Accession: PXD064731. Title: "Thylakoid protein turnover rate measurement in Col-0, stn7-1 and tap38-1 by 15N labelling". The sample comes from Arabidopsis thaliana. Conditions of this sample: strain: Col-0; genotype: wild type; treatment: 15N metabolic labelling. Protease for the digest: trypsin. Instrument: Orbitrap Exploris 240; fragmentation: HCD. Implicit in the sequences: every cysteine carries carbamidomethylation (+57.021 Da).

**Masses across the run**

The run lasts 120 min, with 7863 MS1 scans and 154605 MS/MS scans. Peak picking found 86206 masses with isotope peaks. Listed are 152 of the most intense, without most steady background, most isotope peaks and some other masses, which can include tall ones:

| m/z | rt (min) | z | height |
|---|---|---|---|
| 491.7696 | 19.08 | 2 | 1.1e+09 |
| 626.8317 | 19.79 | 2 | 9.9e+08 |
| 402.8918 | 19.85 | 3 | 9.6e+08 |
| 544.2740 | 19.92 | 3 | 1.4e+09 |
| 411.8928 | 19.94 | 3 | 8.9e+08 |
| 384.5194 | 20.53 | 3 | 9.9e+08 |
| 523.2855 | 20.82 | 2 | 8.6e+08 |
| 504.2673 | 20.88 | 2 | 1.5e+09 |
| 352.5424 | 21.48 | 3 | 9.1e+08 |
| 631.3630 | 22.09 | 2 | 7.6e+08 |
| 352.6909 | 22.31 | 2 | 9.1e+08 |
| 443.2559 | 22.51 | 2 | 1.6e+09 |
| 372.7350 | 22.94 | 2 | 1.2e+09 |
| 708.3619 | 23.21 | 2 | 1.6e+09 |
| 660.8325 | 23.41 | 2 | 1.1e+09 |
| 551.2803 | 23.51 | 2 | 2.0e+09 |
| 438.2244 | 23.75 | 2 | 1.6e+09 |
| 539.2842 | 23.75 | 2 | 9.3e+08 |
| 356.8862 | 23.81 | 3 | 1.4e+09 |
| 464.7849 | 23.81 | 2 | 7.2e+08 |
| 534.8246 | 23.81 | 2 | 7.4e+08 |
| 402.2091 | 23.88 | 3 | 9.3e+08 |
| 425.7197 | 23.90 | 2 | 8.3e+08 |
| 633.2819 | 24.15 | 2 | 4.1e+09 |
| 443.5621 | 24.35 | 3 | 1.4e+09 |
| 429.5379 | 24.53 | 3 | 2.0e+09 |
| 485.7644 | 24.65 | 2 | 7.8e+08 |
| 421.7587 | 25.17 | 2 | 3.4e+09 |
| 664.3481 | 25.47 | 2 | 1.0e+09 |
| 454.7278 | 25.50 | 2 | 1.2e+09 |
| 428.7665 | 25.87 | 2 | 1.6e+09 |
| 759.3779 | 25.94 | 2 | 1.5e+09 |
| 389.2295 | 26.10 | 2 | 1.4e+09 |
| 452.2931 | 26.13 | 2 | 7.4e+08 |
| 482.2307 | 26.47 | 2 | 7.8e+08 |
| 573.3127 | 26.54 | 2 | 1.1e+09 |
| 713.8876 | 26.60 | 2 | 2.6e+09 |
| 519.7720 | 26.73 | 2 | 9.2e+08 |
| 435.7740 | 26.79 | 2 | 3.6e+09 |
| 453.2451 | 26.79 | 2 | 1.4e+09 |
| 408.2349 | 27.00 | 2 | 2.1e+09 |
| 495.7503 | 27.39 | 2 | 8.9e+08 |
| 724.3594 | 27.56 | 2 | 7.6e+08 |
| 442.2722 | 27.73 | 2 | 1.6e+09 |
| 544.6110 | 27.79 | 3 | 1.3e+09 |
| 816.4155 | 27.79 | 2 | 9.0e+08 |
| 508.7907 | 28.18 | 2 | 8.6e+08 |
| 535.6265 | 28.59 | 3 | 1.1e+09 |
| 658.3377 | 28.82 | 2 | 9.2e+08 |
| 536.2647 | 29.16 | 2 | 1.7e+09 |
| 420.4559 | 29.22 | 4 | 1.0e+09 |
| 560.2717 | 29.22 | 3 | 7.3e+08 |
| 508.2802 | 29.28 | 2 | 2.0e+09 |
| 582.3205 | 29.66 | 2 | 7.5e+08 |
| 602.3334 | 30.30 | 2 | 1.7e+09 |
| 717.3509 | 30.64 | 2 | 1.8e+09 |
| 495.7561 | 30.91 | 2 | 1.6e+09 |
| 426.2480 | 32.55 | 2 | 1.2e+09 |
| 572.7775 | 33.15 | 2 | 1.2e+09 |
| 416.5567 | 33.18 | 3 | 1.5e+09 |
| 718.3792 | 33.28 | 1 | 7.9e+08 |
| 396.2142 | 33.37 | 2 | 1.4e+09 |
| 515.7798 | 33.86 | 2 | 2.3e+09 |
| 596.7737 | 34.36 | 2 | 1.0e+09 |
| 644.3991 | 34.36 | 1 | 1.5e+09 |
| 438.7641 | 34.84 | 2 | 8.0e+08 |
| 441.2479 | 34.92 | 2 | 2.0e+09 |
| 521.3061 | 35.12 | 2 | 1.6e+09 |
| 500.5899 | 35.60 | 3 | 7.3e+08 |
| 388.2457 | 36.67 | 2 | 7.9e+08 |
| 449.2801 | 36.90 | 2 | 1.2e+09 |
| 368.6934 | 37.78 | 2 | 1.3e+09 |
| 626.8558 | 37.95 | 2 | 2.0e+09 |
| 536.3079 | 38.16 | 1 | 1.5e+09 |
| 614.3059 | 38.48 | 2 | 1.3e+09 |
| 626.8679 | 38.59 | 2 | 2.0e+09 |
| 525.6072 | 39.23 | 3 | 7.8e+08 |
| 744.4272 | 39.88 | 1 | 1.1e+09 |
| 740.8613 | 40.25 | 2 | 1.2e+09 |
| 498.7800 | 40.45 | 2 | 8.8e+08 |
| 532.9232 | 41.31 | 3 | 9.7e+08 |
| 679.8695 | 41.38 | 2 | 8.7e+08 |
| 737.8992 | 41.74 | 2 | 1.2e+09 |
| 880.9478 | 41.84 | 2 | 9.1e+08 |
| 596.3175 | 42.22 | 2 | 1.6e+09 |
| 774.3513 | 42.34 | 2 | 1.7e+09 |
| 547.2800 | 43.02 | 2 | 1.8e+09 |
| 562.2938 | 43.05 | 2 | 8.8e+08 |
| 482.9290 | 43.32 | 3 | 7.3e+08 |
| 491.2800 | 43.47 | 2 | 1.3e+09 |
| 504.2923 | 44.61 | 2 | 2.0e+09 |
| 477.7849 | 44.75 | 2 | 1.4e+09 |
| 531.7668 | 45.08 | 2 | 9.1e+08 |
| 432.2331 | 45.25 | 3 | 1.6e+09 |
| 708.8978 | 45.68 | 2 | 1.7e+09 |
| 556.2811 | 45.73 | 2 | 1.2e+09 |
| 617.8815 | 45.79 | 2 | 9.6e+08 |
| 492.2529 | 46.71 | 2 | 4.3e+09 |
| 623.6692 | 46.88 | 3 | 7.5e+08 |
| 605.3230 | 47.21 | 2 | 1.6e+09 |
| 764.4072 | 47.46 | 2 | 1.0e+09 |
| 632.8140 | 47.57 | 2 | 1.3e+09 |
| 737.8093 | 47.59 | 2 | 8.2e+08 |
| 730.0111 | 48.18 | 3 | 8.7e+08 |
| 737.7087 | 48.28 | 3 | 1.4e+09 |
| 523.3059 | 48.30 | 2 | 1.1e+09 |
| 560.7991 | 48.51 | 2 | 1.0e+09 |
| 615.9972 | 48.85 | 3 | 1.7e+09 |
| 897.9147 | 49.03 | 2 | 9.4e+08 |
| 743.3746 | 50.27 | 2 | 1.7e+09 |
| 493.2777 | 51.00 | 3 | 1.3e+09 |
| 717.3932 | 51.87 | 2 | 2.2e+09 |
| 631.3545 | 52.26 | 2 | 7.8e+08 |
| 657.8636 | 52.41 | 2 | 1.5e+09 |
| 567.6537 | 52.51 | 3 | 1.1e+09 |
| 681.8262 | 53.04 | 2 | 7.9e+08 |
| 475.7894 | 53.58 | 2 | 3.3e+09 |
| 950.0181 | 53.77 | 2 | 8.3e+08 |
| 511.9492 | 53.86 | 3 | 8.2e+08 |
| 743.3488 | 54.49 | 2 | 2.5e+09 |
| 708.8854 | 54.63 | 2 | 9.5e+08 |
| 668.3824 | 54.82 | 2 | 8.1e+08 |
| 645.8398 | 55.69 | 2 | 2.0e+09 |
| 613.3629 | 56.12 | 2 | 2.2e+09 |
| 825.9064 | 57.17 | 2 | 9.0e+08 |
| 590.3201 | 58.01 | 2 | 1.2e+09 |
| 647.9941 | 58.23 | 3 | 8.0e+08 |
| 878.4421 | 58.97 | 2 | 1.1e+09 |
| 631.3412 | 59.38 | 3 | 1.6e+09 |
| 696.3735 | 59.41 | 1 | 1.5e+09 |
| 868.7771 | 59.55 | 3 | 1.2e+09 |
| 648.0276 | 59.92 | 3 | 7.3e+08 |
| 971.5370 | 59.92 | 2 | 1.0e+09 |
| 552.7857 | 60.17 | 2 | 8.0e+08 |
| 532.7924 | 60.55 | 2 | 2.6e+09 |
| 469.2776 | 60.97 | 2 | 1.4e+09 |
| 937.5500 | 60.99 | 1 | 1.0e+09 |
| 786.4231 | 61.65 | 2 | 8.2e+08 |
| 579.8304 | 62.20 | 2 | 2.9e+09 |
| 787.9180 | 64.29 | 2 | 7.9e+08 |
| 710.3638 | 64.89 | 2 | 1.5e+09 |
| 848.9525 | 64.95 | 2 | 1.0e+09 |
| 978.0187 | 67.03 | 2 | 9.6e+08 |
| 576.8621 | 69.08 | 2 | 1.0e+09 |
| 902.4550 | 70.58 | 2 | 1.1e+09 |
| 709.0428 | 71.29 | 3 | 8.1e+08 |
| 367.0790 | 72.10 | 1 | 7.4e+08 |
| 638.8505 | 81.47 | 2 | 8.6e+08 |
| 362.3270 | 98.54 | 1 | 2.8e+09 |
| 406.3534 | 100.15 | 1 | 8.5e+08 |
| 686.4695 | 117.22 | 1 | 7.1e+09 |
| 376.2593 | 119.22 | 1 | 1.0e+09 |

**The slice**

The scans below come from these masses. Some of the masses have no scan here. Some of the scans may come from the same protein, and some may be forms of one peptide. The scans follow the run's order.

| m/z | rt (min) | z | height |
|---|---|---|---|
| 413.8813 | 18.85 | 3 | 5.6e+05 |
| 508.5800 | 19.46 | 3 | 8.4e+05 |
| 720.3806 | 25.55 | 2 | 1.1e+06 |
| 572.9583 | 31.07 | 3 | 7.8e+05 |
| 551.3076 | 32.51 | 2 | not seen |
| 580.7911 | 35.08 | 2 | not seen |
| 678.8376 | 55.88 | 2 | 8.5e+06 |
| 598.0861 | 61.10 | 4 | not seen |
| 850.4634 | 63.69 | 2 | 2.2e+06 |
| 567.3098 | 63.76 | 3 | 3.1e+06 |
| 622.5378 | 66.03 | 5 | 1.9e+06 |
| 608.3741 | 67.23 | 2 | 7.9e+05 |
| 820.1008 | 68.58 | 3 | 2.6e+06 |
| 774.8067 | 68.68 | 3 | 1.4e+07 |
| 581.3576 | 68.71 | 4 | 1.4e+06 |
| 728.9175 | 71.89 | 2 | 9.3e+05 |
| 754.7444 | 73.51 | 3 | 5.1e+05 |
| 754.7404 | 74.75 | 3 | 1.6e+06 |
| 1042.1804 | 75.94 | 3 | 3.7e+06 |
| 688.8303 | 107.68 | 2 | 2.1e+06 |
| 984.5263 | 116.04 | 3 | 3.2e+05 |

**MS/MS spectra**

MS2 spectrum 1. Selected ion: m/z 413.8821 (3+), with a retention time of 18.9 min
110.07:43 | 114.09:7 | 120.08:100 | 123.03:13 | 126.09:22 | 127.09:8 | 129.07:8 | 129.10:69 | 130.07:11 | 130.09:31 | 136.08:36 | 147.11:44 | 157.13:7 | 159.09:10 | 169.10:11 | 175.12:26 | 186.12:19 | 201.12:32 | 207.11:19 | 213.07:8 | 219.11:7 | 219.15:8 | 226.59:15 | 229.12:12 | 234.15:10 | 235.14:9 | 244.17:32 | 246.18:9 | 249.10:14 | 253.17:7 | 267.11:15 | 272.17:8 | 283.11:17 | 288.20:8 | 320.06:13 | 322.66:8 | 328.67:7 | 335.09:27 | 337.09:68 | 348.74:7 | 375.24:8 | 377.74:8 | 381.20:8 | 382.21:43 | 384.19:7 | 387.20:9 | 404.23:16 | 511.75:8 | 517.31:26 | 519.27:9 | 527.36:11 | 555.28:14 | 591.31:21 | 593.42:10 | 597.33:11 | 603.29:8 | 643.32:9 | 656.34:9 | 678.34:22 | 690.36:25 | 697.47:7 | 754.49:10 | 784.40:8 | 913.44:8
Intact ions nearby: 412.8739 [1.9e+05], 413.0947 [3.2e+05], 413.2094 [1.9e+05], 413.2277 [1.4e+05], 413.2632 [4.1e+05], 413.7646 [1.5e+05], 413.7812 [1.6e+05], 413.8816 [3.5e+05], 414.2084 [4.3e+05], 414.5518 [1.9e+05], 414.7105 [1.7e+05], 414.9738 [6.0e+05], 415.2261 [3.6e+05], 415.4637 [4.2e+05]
Labelled peaks: 175.12 -> y1 +R, 519.27 -> y4 +CLA, 656.34 -> y5 +H, 328.67 -> y5++, 784.40 -> y6 +Q, 913.44 -> y7 +E, 384.19 -> y6-NH3++, 110.07 -> imm. H
Candidate sequences:
1) INVEQHCLAR	very likely
From: Scarecrow-like transcription factor PAT1 (PAT1, Q9LDL7) (or a close relative)

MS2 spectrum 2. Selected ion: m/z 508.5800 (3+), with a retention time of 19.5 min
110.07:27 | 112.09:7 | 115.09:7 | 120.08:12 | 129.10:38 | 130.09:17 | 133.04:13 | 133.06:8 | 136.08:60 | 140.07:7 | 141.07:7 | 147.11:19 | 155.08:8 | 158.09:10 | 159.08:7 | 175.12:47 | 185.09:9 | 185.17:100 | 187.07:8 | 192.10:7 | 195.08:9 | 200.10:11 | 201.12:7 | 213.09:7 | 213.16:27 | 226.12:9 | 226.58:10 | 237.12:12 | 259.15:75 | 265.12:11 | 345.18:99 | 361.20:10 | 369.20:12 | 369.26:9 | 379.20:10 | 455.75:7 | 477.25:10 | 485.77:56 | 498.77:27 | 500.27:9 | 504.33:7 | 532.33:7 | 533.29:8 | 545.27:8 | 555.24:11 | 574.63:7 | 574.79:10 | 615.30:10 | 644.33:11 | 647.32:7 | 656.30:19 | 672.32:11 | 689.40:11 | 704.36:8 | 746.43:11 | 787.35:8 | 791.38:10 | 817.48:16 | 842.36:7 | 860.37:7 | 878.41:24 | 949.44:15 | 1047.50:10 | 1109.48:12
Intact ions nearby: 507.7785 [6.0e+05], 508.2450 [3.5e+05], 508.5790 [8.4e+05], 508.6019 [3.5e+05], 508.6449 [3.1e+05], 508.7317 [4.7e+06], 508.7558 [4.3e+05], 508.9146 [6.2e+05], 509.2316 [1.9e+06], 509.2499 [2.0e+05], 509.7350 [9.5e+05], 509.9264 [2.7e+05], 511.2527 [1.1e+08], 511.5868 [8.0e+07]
Labelled peaks: 175.12 -> y1 +R, 647.32 -> y5, 704.36 -> y6 +G, 791.38 -> y7 +S, 878.41 -> y8 +S, 949.44 -> y9 +A, 1109.48 -> y10 +C, 555.24 -> y10++, 656.30 -> y12++ +TT, 213.16 -> b2 +LV, 158.09 -> y1-NH3, 185.17 -> a2, 110.07 -> imm. H, 112.09 -> imm. R-NH3, 120.08 -> imm. F, 133.04 -> imm. C(cam)
Candidate sequences:
1) LVTTCASSGTHFSR	near certain
From: Folylpolyglutamate synthase (FPGS2, F4J2K2)

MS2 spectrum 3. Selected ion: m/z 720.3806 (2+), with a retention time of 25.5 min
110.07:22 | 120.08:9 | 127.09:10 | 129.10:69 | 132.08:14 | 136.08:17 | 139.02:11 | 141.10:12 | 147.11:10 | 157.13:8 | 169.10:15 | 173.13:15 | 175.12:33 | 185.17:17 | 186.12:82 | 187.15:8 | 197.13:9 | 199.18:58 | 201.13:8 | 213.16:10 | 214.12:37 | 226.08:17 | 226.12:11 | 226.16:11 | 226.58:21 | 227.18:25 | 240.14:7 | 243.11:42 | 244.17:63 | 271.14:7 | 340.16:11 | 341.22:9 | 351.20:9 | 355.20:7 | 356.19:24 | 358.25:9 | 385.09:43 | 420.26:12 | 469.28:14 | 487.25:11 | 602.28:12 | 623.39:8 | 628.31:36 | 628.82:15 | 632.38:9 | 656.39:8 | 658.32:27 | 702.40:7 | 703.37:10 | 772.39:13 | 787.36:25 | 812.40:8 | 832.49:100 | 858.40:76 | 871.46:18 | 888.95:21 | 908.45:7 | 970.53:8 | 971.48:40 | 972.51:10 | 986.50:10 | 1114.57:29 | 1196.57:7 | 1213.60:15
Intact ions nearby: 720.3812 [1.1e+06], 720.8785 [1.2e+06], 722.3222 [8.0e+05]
Labelled peaks: 147.11 -> y1 +K, 244.17 -> y2 +P, 487.25 -> y4 +DQ, 658.32 -> y6 +GN, 787.36 -> y7 +E, 858.40 -> y8 +A, 971.48 -> y9 +L, 1213.60 -> y11 +NQ, 227.18 -> b2 +LI, 341.22 -> b3 +N, 469.28 -> b4 +Q, 129.10 -> y1-H2O, 226.16 -> y2-H2O, 355.20 -> y3-NH3, 199.18 -> a2, 356.19 -> internal INQ
Candidate sequences:
1) LINQLAEGNDQPK	near certain
From: AT4g12340/T4C9_180 (At4g12340, Q9STH7)

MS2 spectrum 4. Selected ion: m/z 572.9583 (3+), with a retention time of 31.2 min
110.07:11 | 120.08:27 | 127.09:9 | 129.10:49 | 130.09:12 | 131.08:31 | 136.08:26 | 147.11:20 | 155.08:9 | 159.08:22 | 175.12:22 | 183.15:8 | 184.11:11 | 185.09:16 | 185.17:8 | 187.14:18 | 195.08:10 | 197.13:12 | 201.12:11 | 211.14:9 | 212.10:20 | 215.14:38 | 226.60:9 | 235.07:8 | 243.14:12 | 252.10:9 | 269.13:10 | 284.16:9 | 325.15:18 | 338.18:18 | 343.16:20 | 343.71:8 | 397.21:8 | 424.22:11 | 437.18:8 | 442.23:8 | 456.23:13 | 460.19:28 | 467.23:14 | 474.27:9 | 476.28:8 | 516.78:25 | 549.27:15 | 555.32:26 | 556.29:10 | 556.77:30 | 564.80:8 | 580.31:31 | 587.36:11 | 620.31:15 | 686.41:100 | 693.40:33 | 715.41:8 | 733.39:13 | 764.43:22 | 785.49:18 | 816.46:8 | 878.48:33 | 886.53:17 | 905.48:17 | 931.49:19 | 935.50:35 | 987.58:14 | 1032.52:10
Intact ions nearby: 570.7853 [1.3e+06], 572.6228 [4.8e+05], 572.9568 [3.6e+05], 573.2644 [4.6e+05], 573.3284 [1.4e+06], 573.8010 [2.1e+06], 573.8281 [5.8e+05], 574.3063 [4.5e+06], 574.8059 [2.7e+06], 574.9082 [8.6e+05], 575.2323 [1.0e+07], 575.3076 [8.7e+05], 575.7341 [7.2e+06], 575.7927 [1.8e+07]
Labelled peaks: 147.11 -> y1 +K, 620.31 -> y6, 424.22 -> y8++ +IN, 129.10 -> y1-H2O, 130.09 -> y1-NH3
Candidate sequences:
1) GAGQVSEIQINGSPMTK	long shot
2) KANDPASVQAKGDGETK as its M+1 isotope	long shot

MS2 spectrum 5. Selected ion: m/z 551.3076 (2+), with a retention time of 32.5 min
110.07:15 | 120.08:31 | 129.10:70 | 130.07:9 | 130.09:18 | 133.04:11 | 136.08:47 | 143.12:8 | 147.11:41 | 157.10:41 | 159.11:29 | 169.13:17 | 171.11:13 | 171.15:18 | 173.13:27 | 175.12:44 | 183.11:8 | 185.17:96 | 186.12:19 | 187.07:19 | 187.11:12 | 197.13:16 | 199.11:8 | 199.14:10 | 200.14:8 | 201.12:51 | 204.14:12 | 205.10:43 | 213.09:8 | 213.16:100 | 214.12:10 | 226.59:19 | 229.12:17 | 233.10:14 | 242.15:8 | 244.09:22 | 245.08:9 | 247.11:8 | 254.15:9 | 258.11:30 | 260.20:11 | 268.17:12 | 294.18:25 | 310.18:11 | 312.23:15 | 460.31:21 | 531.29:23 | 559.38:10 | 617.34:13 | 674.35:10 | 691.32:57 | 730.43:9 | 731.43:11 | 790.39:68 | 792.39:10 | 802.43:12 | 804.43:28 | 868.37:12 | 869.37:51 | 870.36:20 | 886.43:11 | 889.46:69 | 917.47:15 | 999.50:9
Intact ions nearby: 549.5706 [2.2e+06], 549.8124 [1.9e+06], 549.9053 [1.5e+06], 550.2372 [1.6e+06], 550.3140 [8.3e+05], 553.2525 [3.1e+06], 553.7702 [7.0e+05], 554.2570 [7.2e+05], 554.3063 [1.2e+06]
Labelled peaks: 175.12 -> y1 +R, 531.29 -> y5, 691.32 -> y6 +C, 790.39 -> y7 +V, 889.46 -> y8 +V, 213.16 -> b2 +VL, 312.23 -> b3 +V, 185.17 -> a2, 244.09 -> internal GEG, 133.04 -> imm. C(cam)
Candidate sequences:
1) VLVVCGEGLR	near certain
From: Rhodanese-like domain-containing protein 10 (STR10, Q9SR92)

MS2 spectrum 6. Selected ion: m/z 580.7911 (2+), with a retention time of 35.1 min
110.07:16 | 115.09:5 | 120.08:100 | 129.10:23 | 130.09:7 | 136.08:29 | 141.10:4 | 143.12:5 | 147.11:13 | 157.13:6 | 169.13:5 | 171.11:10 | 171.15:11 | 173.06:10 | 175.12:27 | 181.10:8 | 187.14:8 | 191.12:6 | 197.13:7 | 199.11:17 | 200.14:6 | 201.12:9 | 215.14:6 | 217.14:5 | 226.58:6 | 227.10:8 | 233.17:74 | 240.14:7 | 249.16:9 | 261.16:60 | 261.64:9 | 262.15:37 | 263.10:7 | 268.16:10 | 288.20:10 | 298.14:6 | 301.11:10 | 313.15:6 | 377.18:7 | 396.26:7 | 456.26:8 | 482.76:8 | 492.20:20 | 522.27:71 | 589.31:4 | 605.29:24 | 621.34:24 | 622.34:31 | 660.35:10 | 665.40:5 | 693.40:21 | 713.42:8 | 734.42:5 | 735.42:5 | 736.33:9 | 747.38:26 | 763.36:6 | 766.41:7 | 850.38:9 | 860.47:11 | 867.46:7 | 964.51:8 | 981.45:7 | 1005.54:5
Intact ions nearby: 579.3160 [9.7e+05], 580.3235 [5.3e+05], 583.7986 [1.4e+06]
Labelled peaks: 175.12 -> y1 +R, 589.31 -> y4 +EVW, 660.35 -> y5 +A, 747.38 -> y6 +S, 860.47 -> y7 +L, 173.06 -> b2 +GD, 301.11 -> b3 +Q
Candidate sequences:
1) GDQLSAEVWR	very likely
From: Lycopene beta cyclase, chloroplastic (LCY1, Q38933)
Further peaks fit a co-eluting peptide: KPGLPEAPTNMLDDSR/3 at m/z 580.96, with 262.15 -> y2, 377.18 -> y3, 396.26 -> b4, 492.20 -> y4, 605.29 -> y5, 693.40 -> b7, 736.33 -> y6, 850.38 -> y7, 1005.54 -> b10

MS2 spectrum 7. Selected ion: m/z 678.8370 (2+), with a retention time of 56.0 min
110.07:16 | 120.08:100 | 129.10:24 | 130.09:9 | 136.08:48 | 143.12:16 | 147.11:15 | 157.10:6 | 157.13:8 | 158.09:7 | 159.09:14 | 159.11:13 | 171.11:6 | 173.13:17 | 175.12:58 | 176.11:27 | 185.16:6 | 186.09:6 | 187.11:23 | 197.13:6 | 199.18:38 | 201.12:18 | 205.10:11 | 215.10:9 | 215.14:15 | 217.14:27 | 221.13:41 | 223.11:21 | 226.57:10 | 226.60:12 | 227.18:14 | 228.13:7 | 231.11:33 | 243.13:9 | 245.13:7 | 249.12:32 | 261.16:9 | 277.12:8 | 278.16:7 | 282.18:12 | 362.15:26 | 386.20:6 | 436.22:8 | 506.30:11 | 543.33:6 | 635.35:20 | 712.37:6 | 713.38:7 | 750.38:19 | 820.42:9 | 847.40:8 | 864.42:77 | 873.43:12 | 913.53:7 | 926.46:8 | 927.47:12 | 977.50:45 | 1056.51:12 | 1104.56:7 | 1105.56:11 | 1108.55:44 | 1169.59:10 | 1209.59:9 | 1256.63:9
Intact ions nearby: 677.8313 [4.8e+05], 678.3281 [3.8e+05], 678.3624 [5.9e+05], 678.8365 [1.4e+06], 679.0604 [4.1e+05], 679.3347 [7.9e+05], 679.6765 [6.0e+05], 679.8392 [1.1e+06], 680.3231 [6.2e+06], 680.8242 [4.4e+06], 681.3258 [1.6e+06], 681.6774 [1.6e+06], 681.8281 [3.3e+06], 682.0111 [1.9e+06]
Labelled peaks: 175.12 -> y1 +R, 506.30 -> y4 +FAL, 635.35 -> y5 +E, 750.38 -> y6 +D, 864.42 -> y7 +N, 977.50 -> y8 +I, 1108.55 -> y9 +M, 1209.59 -> y10 +T, 249.12 -> b2 +FT, 158.09 -> y1-NH3, 847.40 -> y7-NH3, 231.11 -> b2-H2O, 362.15 -> b3-H2O, 221.13 -> a2, 217.14 -> internal MI-CO, 228.13 -> internal IN, 245.13 -> internal MI, 277.12 -> internal EF, 120.08 -> imm. F
Candidate sequences:
1) FTMINDEFALR	near certain
From: Rhodanese-like domain-containing protein 10 (STR10, Q9SR92)

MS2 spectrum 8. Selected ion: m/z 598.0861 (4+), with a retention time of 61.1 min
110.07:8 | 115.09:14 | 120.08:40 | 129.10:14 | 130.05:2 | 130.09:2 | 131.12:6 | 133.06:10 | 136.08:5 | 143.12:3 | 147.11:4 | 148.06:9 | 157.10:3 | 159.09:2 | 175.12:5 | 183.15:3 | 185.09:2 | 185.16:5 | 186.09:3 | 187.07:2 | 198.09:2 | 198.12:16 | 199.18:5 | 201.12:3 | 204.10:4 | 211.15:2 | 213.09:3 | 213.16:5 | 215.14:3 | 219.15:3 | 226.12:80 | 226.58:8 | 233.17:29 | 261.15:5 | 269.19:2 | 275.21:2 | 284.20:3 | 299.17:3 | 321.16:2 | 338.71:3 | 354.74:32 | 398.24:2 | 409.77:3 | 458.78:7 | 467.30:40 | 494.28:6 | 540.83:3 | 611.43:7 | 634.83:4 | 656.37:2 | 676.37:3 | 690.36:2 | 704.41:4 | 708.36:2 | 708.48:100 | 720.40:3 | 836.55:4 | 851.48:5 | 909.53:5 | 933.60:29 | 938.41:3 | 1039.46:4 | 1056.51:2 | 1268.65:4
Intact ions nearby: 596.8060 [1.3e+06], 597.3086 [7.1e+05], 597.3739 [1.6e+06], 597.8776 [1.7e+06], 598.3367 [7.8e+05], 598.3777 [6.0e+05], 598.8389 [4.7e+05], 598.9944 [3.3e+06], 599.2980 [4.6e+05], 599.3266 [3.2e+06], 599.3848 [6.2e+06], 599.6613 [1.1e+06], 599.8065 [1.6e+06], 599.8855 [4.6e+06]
Labelled peaks: 147.11 -> y1 +K, 275.21 -> y2 +K, 720.40 -> y13++, 494.28 -> b5, 704.41 -> b7 +PL, 851.48 -> b8 +F, 129.10 -> y1-H2O, 130.09 -> y1-NH3, 540.83 -> y10-H2O++, 110.07 -> imm. H, 120.08 -> imm. F
Candidate sequences:
1) GSLHVPLFVEDPDNGPITLLKK	very likely
From: Rhodanese-like domain-containing protein 10 (STR10, Q9SR92)

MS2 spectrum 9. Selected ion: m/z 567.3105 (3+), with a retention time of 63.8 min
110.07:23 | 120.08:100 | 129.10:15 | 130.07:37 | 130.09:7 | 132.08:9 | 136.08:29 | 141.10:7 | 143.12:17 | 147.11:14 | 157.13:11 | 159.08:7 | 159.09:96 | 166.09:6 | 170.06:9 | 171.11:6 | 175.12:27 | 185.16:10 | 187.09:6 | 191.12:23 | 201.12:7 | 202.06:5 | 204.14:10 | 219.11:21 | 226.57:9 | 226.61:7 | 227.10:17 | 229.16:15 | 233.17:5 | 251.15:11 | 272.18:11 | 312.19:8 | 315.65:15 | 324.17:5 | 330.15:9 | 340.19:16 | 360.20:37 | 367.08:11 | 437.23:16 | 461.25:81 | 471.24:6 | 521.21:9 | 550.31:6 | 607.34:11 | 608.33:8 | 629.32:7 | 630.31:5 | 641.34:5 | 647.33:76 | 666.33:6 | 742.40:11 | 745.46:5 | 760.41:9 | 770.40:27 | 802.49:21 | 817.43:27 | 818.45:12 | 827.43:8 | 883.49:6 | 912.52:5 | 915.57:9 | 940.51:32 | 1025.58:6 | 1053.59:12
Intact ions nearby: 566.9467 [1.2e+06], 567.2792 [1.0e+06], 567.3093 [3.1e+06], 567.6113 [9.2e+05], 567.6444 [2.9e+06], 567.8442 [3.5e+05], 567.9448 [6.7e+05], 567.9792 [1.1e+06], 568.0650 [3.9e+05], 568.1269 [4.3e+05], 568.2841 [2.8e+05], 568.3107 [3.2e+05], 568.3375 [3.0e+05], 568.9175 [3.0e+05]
Labelled peaks: 175.12 -> y1 +R, 360.20 -> y3 +GQ, 461.25 -> y4 +T, 647.33 -> y5 +W, 324.17 -> y5++, 760.41 -> y6 +L, 817.43 -> y7 +G, 437.23 -> b3 +WIH, 550.31 -> b4 +L, 607.34 -> b5 +G, 770.40 -> b6 +Y, 883.49 -> b7 +I, 940.51 -> b8 +G, 1053.59 -> b9 +L, 629.32 -> y5-H2O, 315.65 -> y5-NH3++, 742.40 -> y6-H2O, 912.52 -> y8-H2O, 272.18 -> a2, 143.12 -> internal LG-CO, 159.08 -> internal TG, 171.11 -> internal LG, 251.15 -> internal IH, 110.07 -> imm. H, 136.08 -> imm. Y, 159.09 -> imm. W
Candidate sequences:
1) WIHLGYIGLWTGQR	near certain
From: Rhodanese-like domain-containing protein 10 (STR10, Q9SR92)

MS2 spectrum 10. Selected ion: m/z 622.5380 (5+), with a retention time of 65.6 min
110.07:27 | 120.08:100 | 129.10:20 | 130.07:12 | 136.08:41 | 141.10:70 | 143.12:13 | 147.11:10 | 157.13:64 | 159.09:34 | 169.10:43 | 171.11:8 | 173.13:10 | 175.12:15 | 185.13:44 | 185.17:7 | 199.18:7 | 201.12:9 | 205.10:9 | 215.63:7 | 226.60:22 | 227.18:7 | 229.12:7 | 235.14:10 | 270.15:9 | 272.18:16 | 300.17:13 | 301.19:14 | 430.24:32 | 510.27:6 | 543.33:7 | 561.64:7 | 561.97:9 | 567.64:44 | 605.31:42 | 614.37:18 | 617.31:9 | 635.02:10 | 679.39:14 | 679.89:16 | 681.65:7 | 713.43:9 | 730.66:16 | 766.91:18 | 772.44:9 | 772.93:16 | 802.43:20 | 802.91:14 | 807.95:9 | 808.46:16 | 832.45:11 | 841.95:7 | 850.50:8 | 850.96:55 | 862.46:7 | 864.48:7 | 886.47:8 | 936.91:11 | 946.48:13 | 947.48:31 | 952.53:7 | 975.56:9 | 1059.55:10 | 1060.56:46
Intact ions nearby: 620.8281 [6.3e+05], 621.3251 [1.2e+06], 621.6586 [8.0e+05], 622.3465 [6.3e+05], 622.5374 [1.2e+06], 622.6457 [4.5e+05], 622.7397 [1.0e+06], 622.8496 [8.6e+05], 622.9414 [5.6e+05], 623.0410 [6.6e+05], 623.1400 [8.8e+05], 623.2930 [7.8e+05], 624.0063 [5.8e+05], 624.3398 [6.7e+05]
Labelled peaks: none
Candidate sequences: not identified

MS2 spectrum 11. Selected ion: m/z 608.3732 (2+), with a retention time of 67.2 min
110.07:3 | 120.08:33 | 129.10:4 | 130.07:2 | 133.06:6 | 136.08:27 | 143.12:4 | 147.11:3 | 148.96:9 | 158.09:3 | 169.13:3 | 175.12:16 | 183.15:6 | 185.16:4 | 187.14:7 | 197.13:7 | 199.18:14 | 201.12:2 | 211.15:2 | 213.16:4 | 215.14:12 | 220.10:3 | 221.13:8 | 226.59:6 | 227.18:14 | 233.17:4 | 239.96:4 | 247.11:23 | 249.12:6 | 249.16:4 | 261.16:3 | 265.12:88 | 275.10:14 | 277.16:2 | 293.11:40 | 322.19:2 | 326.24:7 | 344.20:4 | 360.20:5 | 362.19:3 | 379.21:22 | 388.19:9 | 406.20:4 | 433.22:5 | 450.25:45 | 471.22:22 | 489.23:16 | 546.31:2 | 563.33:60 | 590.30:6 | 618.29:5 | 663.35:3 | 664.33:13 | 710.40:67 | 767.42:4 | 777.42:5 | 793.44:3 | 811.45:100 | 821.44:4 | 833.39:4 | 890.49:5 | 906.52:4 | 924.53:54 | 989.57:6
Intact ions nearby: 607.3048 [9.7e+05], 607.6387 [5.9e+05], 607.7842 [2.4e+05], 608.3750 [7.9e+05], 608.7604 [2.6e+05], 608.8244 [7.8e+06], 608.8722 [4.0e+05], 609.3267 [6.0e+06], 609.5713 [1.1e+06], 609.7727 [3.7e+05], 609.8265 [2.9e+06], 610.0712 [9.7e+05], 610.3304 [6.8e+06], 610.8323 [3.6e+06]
Labelled peaks: 147.11 -> y1 +K, 664.33 -> y6, 777.42 -> y7 +L, 890.49 -> y8 +L, 989.57 -> y9 +V, 227.18 -> b2 +LL, 326.24 -> b3 +V, 129.10 -> y1-H2O, 199.18 -> a2, 120.08 -> imm. F
Candidate sequences:
1) LLVLLPSFGQ[+0.9840]K	toss-up
From: Rhodanese-like domain-containing protein 10 (STR10, Q9SR92), if the peptide is right

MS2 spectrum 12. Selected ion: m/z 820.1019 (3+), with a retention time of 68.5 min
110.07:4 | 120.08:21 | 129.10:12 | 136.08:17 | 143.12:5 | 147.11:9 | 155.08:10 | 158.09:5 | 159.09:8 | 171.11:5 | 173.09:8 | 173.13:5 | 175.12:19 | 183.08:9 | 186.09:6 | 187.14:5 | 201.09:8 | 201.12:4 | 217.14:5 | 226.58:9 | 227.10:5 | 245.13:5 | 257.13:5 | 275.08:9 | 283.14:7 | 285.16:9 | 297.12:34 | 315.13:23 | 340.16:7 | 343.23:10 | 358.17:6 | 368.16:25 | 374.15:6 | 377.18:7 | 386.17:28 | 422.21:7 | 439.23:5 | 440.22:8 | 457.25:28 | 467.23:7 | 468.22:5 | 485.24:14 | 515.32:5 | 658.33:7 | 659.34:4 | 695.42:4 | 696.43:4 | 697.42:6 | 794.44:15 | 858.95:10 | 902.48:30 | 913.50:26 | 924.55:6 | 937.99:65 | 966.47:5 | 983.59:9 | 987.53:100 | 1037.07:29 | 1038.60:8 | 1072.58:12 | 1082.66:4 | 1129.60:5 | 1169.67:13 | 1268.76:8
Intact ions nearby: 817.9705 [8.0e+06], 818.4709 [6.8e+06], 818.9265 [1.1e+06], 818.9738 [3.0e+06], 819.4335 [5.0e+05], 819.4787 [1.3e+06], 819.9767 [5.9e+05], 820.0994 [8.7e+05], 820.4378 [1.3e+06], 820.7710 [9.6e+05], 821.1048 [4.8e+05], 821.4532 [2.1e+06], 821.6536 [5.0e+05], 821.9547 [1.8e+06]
Labelled peaks: 175.12 -> y1 +R, 658.33 -> y5, 913.50 -> y7 +VR, 457.25 -> y7++, 794.44 -> y13++, 858.95 -> y14++ +E, 902.48 -> y15++ +S, 937.99 -> y16++ +A, 987.53 -> y17++ +V, 1037.07 -> y18++ +V, 1072.58 -> y19++ +A, 1129.60 -> y20++ +N, 201.09 -> b2 +EA, 315.13 -> b3 +N, 386.17 -> b4 +A, 485.24 -> b5 +V, 158.09 -> y1-NH3, 183.08 -> b2-H2O, 297.12 -> b3-H2O, 368.16 -> b4-H2O, 467.23 -> b5-H2O, 173.09 -> a2, 358.17 -> a4, 143.12 -> internal AV-CO, 171.11 -> internal AV, 186.09 -> internal AN, 257.13 -> internal ANA, 285.16 -> internal NAV, 136.08 -> imm. Y, 159.09 -> imm. W
Candidate sequences:
1) EANAVVASEGYILLDVRPAWER	near certain
From: Rhodanese-like domain-containing protein 10 (STR10, Q9SR92)

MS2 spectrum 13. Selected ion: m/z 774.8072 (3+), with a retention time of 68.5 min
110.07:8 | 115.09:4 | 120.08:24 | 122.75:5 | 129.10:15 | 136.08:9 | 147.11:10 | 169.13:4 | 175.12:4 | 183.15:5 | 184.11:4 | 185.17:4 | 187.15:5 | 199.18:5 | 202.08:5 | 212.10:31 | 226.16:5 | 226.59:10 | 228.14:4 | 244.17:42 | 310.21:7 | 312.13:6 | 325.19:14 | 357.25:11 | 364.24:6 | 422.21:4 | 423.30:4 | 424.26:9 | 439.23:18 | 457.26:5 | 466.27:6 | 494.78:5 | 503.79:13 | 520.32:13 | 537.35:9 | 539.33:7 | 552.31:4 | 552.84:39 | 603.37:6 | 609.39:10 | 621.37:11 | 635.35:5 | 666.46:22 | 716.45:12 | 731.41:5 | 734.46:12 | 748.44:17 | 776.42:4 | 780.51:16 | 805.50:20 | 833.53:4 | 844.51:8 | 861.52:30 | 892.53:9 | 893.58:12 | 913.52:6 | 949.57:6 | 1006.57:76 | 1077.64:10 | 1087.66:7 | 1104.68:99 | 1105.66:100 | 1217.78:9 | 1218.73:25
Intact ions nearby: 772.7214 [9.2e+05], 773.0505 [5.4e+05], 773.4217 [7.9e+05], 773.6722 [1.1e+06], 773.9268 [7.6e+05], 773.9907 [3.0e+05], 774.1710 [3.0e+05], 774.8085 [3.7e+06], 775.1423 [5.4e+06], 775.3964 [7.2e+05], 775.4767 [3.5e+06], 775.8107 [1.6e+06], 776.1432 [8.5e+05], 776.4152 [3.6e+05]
Labelled peaks: 147.11 -> y1 +K, 244.17 -> y2 +P, 357.25 -> y3 +L, 666.46 -> y6 +PVL, 780.51 -> y7 +N, 893.58 -> y8 +I, 1104.68 -> y10 +PN, 552.84 -> y10++, 1217.78 -> y11 +L, 609.39 -> y11++, 364.24 -> b3 +LLH, 520.32 -> b5 +GV, 621.37 -> b6 +T, 734.46 -> b7 +I, 805.50 -> b8 +A, 892.53 -> b9 +S, 1006.57 -> b11 +GG, 503.79 -> b11++, 1218.73 -> b13 +VL, 129.10 -> y1-H2O, 226.16 -> y2-H2O, 1087.66 -> y10-NH3, 603.37 -> b6-H2O, 716.45 -> b7-H2O, 466.27 -> b10-H2O++, 494.78 -> b11-H2O++, 199.18 -> a2, 184.11 -> internal PN-CO, 202.08 -> internal SGG, 212.10 -> internal PN, 228.14 -> internal NI, 310.21 -> internal VLP, 325.19 -> internal LPN, 423.30 -> internal PVLL, 424.26 -> internal VLPN, 439.23 -> internal PNIN, 635.35 -> internal PNINPV, 110.07 -> imm. H
Candidate sequences:
1) LLHGVTIASGGVLPNINPVLLPK	near certain
From: Probable histone H2A.5 (At5g27670, Q94F49)

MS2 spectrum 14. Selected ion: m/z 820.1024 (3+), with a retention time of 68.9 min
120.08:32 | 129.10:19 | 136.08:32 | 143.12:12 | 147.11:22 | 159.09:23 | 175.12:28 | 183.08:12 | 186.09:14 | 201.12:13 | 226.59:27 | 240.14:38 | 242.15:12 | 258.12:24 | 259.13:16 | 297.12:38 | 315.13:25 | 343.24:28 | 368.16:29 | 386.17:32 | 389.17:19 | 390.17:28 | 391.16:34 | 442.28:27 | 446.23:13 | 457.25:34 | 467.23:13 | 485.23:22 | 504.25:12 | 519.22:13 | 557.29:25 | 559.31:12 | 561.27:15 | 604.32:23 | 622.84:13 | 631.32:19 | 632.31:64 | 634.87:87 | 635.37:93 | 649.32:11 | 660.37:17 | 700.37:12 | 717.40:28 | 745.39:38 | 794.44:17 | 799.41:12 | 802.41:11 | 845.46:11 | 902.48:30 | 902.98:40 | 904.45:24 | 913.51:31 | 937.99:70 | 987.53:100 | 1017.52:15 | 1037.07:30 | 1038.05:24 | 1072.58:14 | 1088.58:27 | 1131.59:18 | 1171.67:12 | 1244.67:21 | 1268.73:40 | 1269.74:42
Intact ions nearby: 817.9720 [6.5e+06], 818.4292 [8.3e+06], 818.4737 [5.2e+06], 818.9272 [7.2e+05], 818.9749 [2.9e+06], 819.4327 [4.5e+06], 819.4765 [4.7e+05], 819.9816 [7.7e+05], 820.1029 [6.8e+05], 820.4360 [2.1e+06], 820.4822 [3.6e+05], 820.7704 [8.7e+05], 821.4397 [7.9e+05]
The same precursor as scan 12 and at about the same time. Shared peaks include scan 12's y7, y7++, y13++, y15++, y16++, y17++, y18++ and y19++.
Labelled peaks: 175.12 -> y1 +R, 561.27 -> y4 +AWE, 913.51 -> y7 +VRP, 457.25 -> y7++, 794.44 -> y13++, 902.48 -> y15++ +SE, 937.99 -> y16++ +A, 987.53 -> y17++ +V, 1037.07 -> y18++ +V, 1072.58 -> y19++ +A, 315.13 -> b3 +EAN, 386.17 -> b4 +A, 485.23 -> b5 +V, 183.08 -> b2-H2O, 297.12 -> b3-H2O, 368.16 -> b4-H2O, 467.23 -> b5-H2O, 136.08 -> imm. Y, 159.09 -> imm. W, 902.98 -> y15++ 13C
Candidate sequences:
1) EANAVVASEGYILLDVRPAWER	very likely
From: Rhodanese-like domain-containing protein 10 (STR10, Q9SR92)

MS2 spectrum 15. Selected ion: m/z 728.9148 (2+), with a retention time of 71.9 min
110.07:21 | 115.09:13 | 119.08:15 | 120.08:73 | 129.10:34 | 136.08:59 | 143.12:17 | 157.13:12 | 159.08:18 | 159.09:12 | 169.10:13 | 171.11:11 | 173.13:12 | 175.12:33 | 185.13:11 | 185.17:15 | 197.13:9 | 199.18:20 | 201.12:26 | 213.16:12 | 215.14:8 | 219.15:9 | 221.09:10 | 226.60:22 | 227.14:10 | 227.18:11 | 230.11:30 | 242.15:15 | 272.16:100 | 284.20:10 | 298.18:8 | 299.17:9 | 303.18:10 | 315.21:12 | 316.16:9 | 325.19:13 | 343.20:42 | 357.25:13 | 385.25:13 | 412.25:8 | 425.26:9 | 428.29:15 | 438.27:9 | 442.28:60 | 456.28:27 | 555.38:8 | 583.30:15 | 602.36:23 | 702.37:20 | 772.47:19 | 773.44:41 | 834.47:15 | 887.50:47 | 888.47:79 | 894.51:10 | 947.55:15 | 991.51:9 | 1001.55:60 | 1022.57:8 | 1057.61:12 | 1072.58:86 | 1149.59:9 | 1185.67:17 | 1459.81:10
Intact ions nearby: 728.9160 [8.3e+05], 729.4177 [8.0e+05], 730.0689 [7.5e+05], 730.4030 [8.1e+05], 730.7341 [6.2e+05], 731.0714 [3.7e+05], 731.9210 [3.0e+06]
Labelled peaks: 175.12 -> y1 +R, 702.37 -> y6, 1072.58 -> y9 +DRV, 1185.67 -> y10 +L, 159.08 -> b2 +AS, 272.16 -> b3 +L, 385.25 -> b4 +L, 357.25 -> a4, 284.20 -> internal LLG
Candidate sequences:
1) ASLLDRVDELLGR	toss-up
From: Lipoxygenase (AT9943_LOCUS11758, A0A7G2ERX3), if the peptide is right

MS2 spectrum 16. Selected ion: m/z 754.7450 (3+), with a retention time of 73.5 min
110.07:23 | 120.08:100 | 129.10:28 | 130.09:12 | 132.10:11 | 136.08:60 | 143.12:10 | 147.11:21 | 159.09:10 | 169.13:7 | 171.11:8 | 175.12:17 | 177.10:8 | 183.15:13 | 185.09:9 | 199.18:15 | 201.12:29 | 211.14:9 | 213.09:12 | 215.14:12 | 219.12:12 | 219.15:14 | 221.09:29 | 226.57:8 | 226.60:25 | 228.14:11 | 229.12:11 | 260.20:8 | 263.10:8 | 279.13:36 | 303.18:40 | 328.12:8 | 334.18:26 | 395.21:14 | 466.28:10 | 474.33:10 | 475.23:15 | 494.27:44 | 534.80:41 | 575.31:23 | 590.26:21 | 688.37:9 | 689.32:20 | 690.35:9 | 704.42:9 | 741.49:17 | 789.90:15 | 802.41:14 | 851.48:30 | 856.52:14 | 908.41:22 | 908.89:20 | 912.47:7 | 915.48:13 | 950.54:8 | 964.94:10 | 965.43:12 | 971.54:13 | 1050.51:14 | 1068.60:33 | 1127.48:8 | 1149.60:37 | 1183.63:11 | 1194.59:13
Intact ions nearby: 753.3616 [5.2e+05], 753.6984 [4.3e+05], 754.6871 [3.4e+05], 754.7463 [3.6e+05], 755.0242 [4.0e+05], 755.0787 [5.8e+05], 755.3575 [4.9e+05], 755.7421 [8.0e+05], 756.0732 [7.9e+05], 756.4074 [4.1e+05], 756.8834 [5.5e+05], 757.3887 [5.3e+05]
Relative to scan 8, this peptide measures about 127.10 Da lighter. Shared peaks include that scan's b5, b7, b8 and y1.
Labelled peaks: 147.11 -> y1 +K, 260.20 -> y2 +L, 474.33 -> y4 +TL, 741.49 -> y7 +GPI, 856.52 -> y8 +N[+0.9840], 971.54 -> y9 +D, 1068.60 -> y10 +P, 534.80 -> y10++, 1183.63 -> y11 +D, 395.21 -> b4, 494.27 -> b5 +V, 704.42 -> b7 +PL, 851.48 -> b8 +F, 950.54 -> b9 +V, 129.10 -> y1-H2O, 130.09 -> y1-NH3, 466.28 -> a5, 328.12 -> internal DPD, 110.07 -> imm. H, 120.08 -> imm. F
Candidate sequences:
1) GSLHVPLFVEDPDN[+0.9840]GPITLLK	near certain
From: Rhodanese-like domain-containing protein 10 (STR10, Q9SR92)

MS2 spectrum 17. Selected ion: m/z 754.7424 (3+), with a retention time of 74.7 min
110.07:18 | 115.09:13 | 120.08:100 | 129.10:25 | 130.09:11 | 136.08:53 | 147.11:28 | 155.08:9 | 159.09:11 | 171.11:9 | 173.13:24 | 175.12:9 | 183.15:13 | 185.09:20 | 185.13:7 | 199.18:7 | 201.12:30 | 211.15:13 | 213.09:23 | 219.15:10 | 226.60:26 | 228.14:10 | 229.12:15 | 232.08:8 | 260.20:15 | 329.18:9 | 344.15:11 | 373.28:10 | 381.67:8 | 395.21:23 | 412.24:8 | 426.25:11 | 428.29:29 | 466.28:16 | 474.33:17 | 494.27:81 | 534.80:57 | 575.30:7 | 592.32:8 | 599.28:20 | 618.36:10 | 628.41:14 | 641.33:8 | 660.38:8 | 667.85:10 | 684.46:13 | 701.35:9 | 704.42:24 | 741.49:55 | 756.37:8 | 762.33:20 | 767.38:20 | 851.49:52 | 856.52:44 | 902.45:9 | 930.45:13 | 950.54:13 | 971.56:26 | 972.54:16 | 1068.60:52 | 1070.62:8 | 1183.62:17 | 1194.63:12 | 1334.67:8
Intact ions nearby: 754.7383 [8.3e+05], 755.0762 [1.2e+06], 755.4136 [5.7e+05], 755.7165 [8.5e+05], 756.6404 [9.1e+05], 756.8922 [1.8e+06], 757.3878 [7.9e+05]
Same precursor as scan 16. Recurring here: that scan's y2, y4, y7, y8, y9, y10, y10++ and y11.
Labelled peaks: 147.11 -> y1 +K, 260.20 -> y2 +L, 373.28 -> y3 +L, 474.33 -> y4 +T, 684.46 -> y6 +PI, 741.49 -> y7 +G, 856.52 -> y8 +N[+0.9840], 971.56 -> y9 +D, 1068.60 -> y10 +P, 534.80 -> y10++, 1183.62 -> y11 +D, 592.32 -> y11++, 395.21 -> b4, 494.27 -> b5 +V, 704.42 -> b7 +PL, 851.49 -> b8 +F, 426.25 -> b8++, 950.54 -> b9 +V, 1194.63 -> b11 +ED, 129.10 -> y1-H2O, 130.09 -> y1-NH3, 466.28 -> a5, 155.08 -> internal GP, 173.13 -> internal SL-CO, 183.15 -> internal PL-CO, 185.09 -> internal DP-CO, 201.12 -> internal SL, 211.15 -> internal PL, 213.09 -> internal DP, 229.12 -> internal VE, 344.15 -> internal VED, 701.35 -> internal PLFVED, 110.07 -> imm. H, 120.08 -> imm. F
Candidate sequences:
1) GSLHVPLFVEDPDN[+0.9840]GPITLLK	near certain
From: Rhodanese-like domain-containing protein 10 (STR10, Q9SR92)

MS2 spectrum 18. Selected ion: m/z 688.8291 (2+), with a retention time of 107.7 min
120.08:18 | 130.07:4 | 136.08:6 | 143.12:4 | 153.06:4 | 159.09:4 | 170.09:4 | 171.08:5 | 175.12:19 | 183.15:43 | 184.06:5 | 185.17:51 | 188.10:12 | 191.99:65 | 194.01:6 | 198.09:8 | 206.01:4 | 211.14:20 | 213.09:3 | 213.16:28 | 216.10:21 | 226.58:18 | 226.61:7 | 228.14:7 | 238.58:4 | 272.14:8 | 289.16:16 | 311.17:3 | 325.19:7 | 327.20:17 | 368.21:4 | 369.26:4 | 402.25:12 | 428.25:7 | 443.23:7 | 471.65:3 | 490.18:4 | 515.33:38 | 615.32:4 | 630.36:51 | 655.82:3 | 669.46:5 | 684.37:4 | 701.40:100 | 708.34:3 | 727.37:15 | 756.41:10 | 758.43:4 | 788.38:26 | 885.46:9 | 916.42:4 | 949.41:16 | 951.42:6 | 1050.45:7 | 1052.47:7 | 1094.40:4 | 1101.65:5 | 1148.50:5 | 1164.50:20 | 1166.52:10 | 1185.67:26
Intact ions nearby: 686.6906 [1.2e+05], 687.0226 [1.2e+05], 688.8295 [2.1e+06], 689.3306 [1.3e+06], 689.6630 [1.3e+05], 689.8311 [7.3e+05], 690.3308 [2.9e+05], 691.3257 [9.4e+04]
Labelled peaks: none
Candidate sequences: none found

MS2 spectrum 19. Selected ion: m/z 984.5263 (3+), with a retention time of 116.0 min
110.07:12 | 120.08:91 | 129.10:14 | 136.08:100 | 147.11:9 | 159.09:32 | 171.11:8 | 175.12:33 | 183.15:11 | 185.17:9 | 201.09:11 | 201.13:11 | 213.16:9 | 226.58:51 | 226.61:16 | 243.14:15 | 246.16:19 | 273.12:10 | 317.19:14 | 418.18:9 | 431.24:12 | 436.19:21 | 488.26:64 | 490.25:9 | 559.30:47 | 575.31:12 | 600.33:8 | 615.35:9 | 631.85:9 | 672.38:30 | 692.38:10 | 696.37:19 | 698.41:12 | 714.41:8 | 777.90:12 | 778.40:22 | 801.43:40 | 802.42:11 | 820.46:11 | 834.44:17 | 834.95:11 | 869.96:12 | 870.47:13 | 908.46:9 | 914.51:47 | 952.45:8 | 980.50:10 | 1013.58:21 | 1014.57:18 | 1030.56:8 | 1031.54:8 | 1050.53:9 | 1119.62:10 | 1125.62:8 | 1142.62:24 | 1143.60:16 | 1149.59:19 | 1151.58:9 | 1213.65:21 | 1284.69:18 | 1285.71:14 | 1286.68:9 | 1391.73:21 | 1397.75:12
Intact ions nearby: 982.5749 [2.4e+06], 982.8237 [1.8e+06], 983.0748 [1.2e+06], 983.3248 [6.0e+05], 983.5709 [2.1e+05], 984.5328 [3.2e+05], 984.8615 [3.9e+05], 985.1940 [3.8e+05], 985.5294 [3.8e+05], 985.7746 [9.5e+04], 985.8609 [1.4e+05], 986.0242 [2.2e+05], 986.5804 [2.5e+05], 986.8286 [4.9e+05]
Labelled peaks: 175.12 -> y1 +R, 246.16 -> y2 +A, 317.19 -> y3 +A, 431.24 -> y4 +N, 488.26 -> y5 +G, 559.30 -> y6 +A, 672.38 -> y7 +L, 801.43 -> y8 +E, 914.51 -> y9 +L, 1013.58 -> y10 +V, 1142.62 -> y11 +E, 1213.65 -> y12 +A, 1284.69 -> y13 +A, 1397.75 -> y14 +L, 436.19 -> b5, 908.46 -> b9, 1050.53 -> b11 +AA, 1149.59 -> b12 +V, 1391.73 -> b14 +LE, 1285.71 -> y25-NH3++, 418.18 -> b5-H2O, 171.11 -> internal AV, 185.17 -> internal VL-CO, 201.09 -> internal AE, 213.16 -> internal VL, 243.14 -> internal LE, 273.12 -> internal GSGA, 615.35 -> internal PVYLAA, 136.08 -> imm. Y
Candidate sequences:
1) YGSGAPVYLAAVLEYLAAEVLELAGNAAR	near certain
From: Probable histone H2A.5 (At5g27670, Q94F49)

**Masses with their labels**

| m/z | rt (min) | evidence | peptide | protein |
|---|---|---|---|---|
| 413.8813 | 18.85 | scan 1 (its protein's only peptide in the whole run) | INVEQHCLAR | PAT1 (or a close relative) (rests on one peptide) |
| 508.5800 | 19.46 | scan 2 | LVTTCASSGTHFSR | FPGS2 |
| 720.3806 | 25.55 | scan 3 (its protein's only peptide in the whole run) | LINQLAEGNDQPK | AT4g12340/T4C9_180 (Q9STH7) (rests on one peptide) |
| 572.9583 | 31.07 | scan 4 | GAGQVSEIQINGSPMTK (only a guess) | - |
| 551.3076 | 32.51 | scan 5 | VLVVCGEGLR | STR10 |
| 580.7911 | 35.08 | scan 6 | GDQLSAEVWR | LCY1 |
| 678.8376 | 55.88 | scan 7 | FTMINDEFALR | STR10 |
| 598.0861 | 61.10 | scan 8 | GSLHVPLFVEDPDNGPITLLKK | STR10 |
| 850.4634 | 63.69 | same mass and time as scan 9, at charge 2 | WIHLGYIGLWTGQR | STR10 |
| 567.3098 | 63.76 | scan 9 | WIHLGYIGLWTGQR | STR10 |
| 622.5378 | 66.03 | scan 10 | unassigned | - |
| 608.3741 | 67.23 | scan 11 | LLVLLPSFGQ[+0.9840]K (uncertain) | STR10, if the peptide is right |
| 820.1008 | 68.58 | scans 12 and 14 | EANAVVASEGYILLDVRPAWER | STR10 |
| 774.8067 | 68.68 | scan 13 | LLHGVTIASGGVLPNINPVLLPK | At5g27670 |
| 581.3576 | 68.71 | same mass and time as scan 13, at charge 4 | LLHGVTIASGGVLPNINPVLLPK | At5g27670 |
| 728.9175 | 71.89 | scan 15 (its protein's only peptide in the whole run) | ASLLDRVDELLGR (only a guess) | Lipoxygenase (A0A7G2ERX3), if the peptide is right (rests on one peptide) |
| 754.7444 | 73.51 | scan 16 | GSLHVPLFVEDPDN[+0.9840]GPITLLK | STR10 |
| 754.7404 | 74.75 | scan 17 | GSLHVPLFVEDPDN[+0.9840]GPITLLK | STR10 |
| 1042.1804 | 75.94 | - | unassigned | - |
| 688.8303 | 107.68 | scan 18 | unassigned | - |
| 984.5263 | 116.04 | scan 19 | YGSGAPVYLAAVLEYLAAEVLELAGNAAR | At5g27670 |

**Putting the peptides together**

- Scans 5, 7, 8, 9, 12, 14, 16 and 17: 6 peptides of Rhodanese-like domain-containing protein 10 (STR10, Q9SR92). These scans cover residues 52-73, 80-126 and 138-147 of its 214 residues. Scan 11 may belong here too.
- Scans 13 and 19: 2 peptides of Probable histone H2A.5 (At5g27670, Q94F49). These scans cover residues 54-82 and 107-129 of its 150 residues.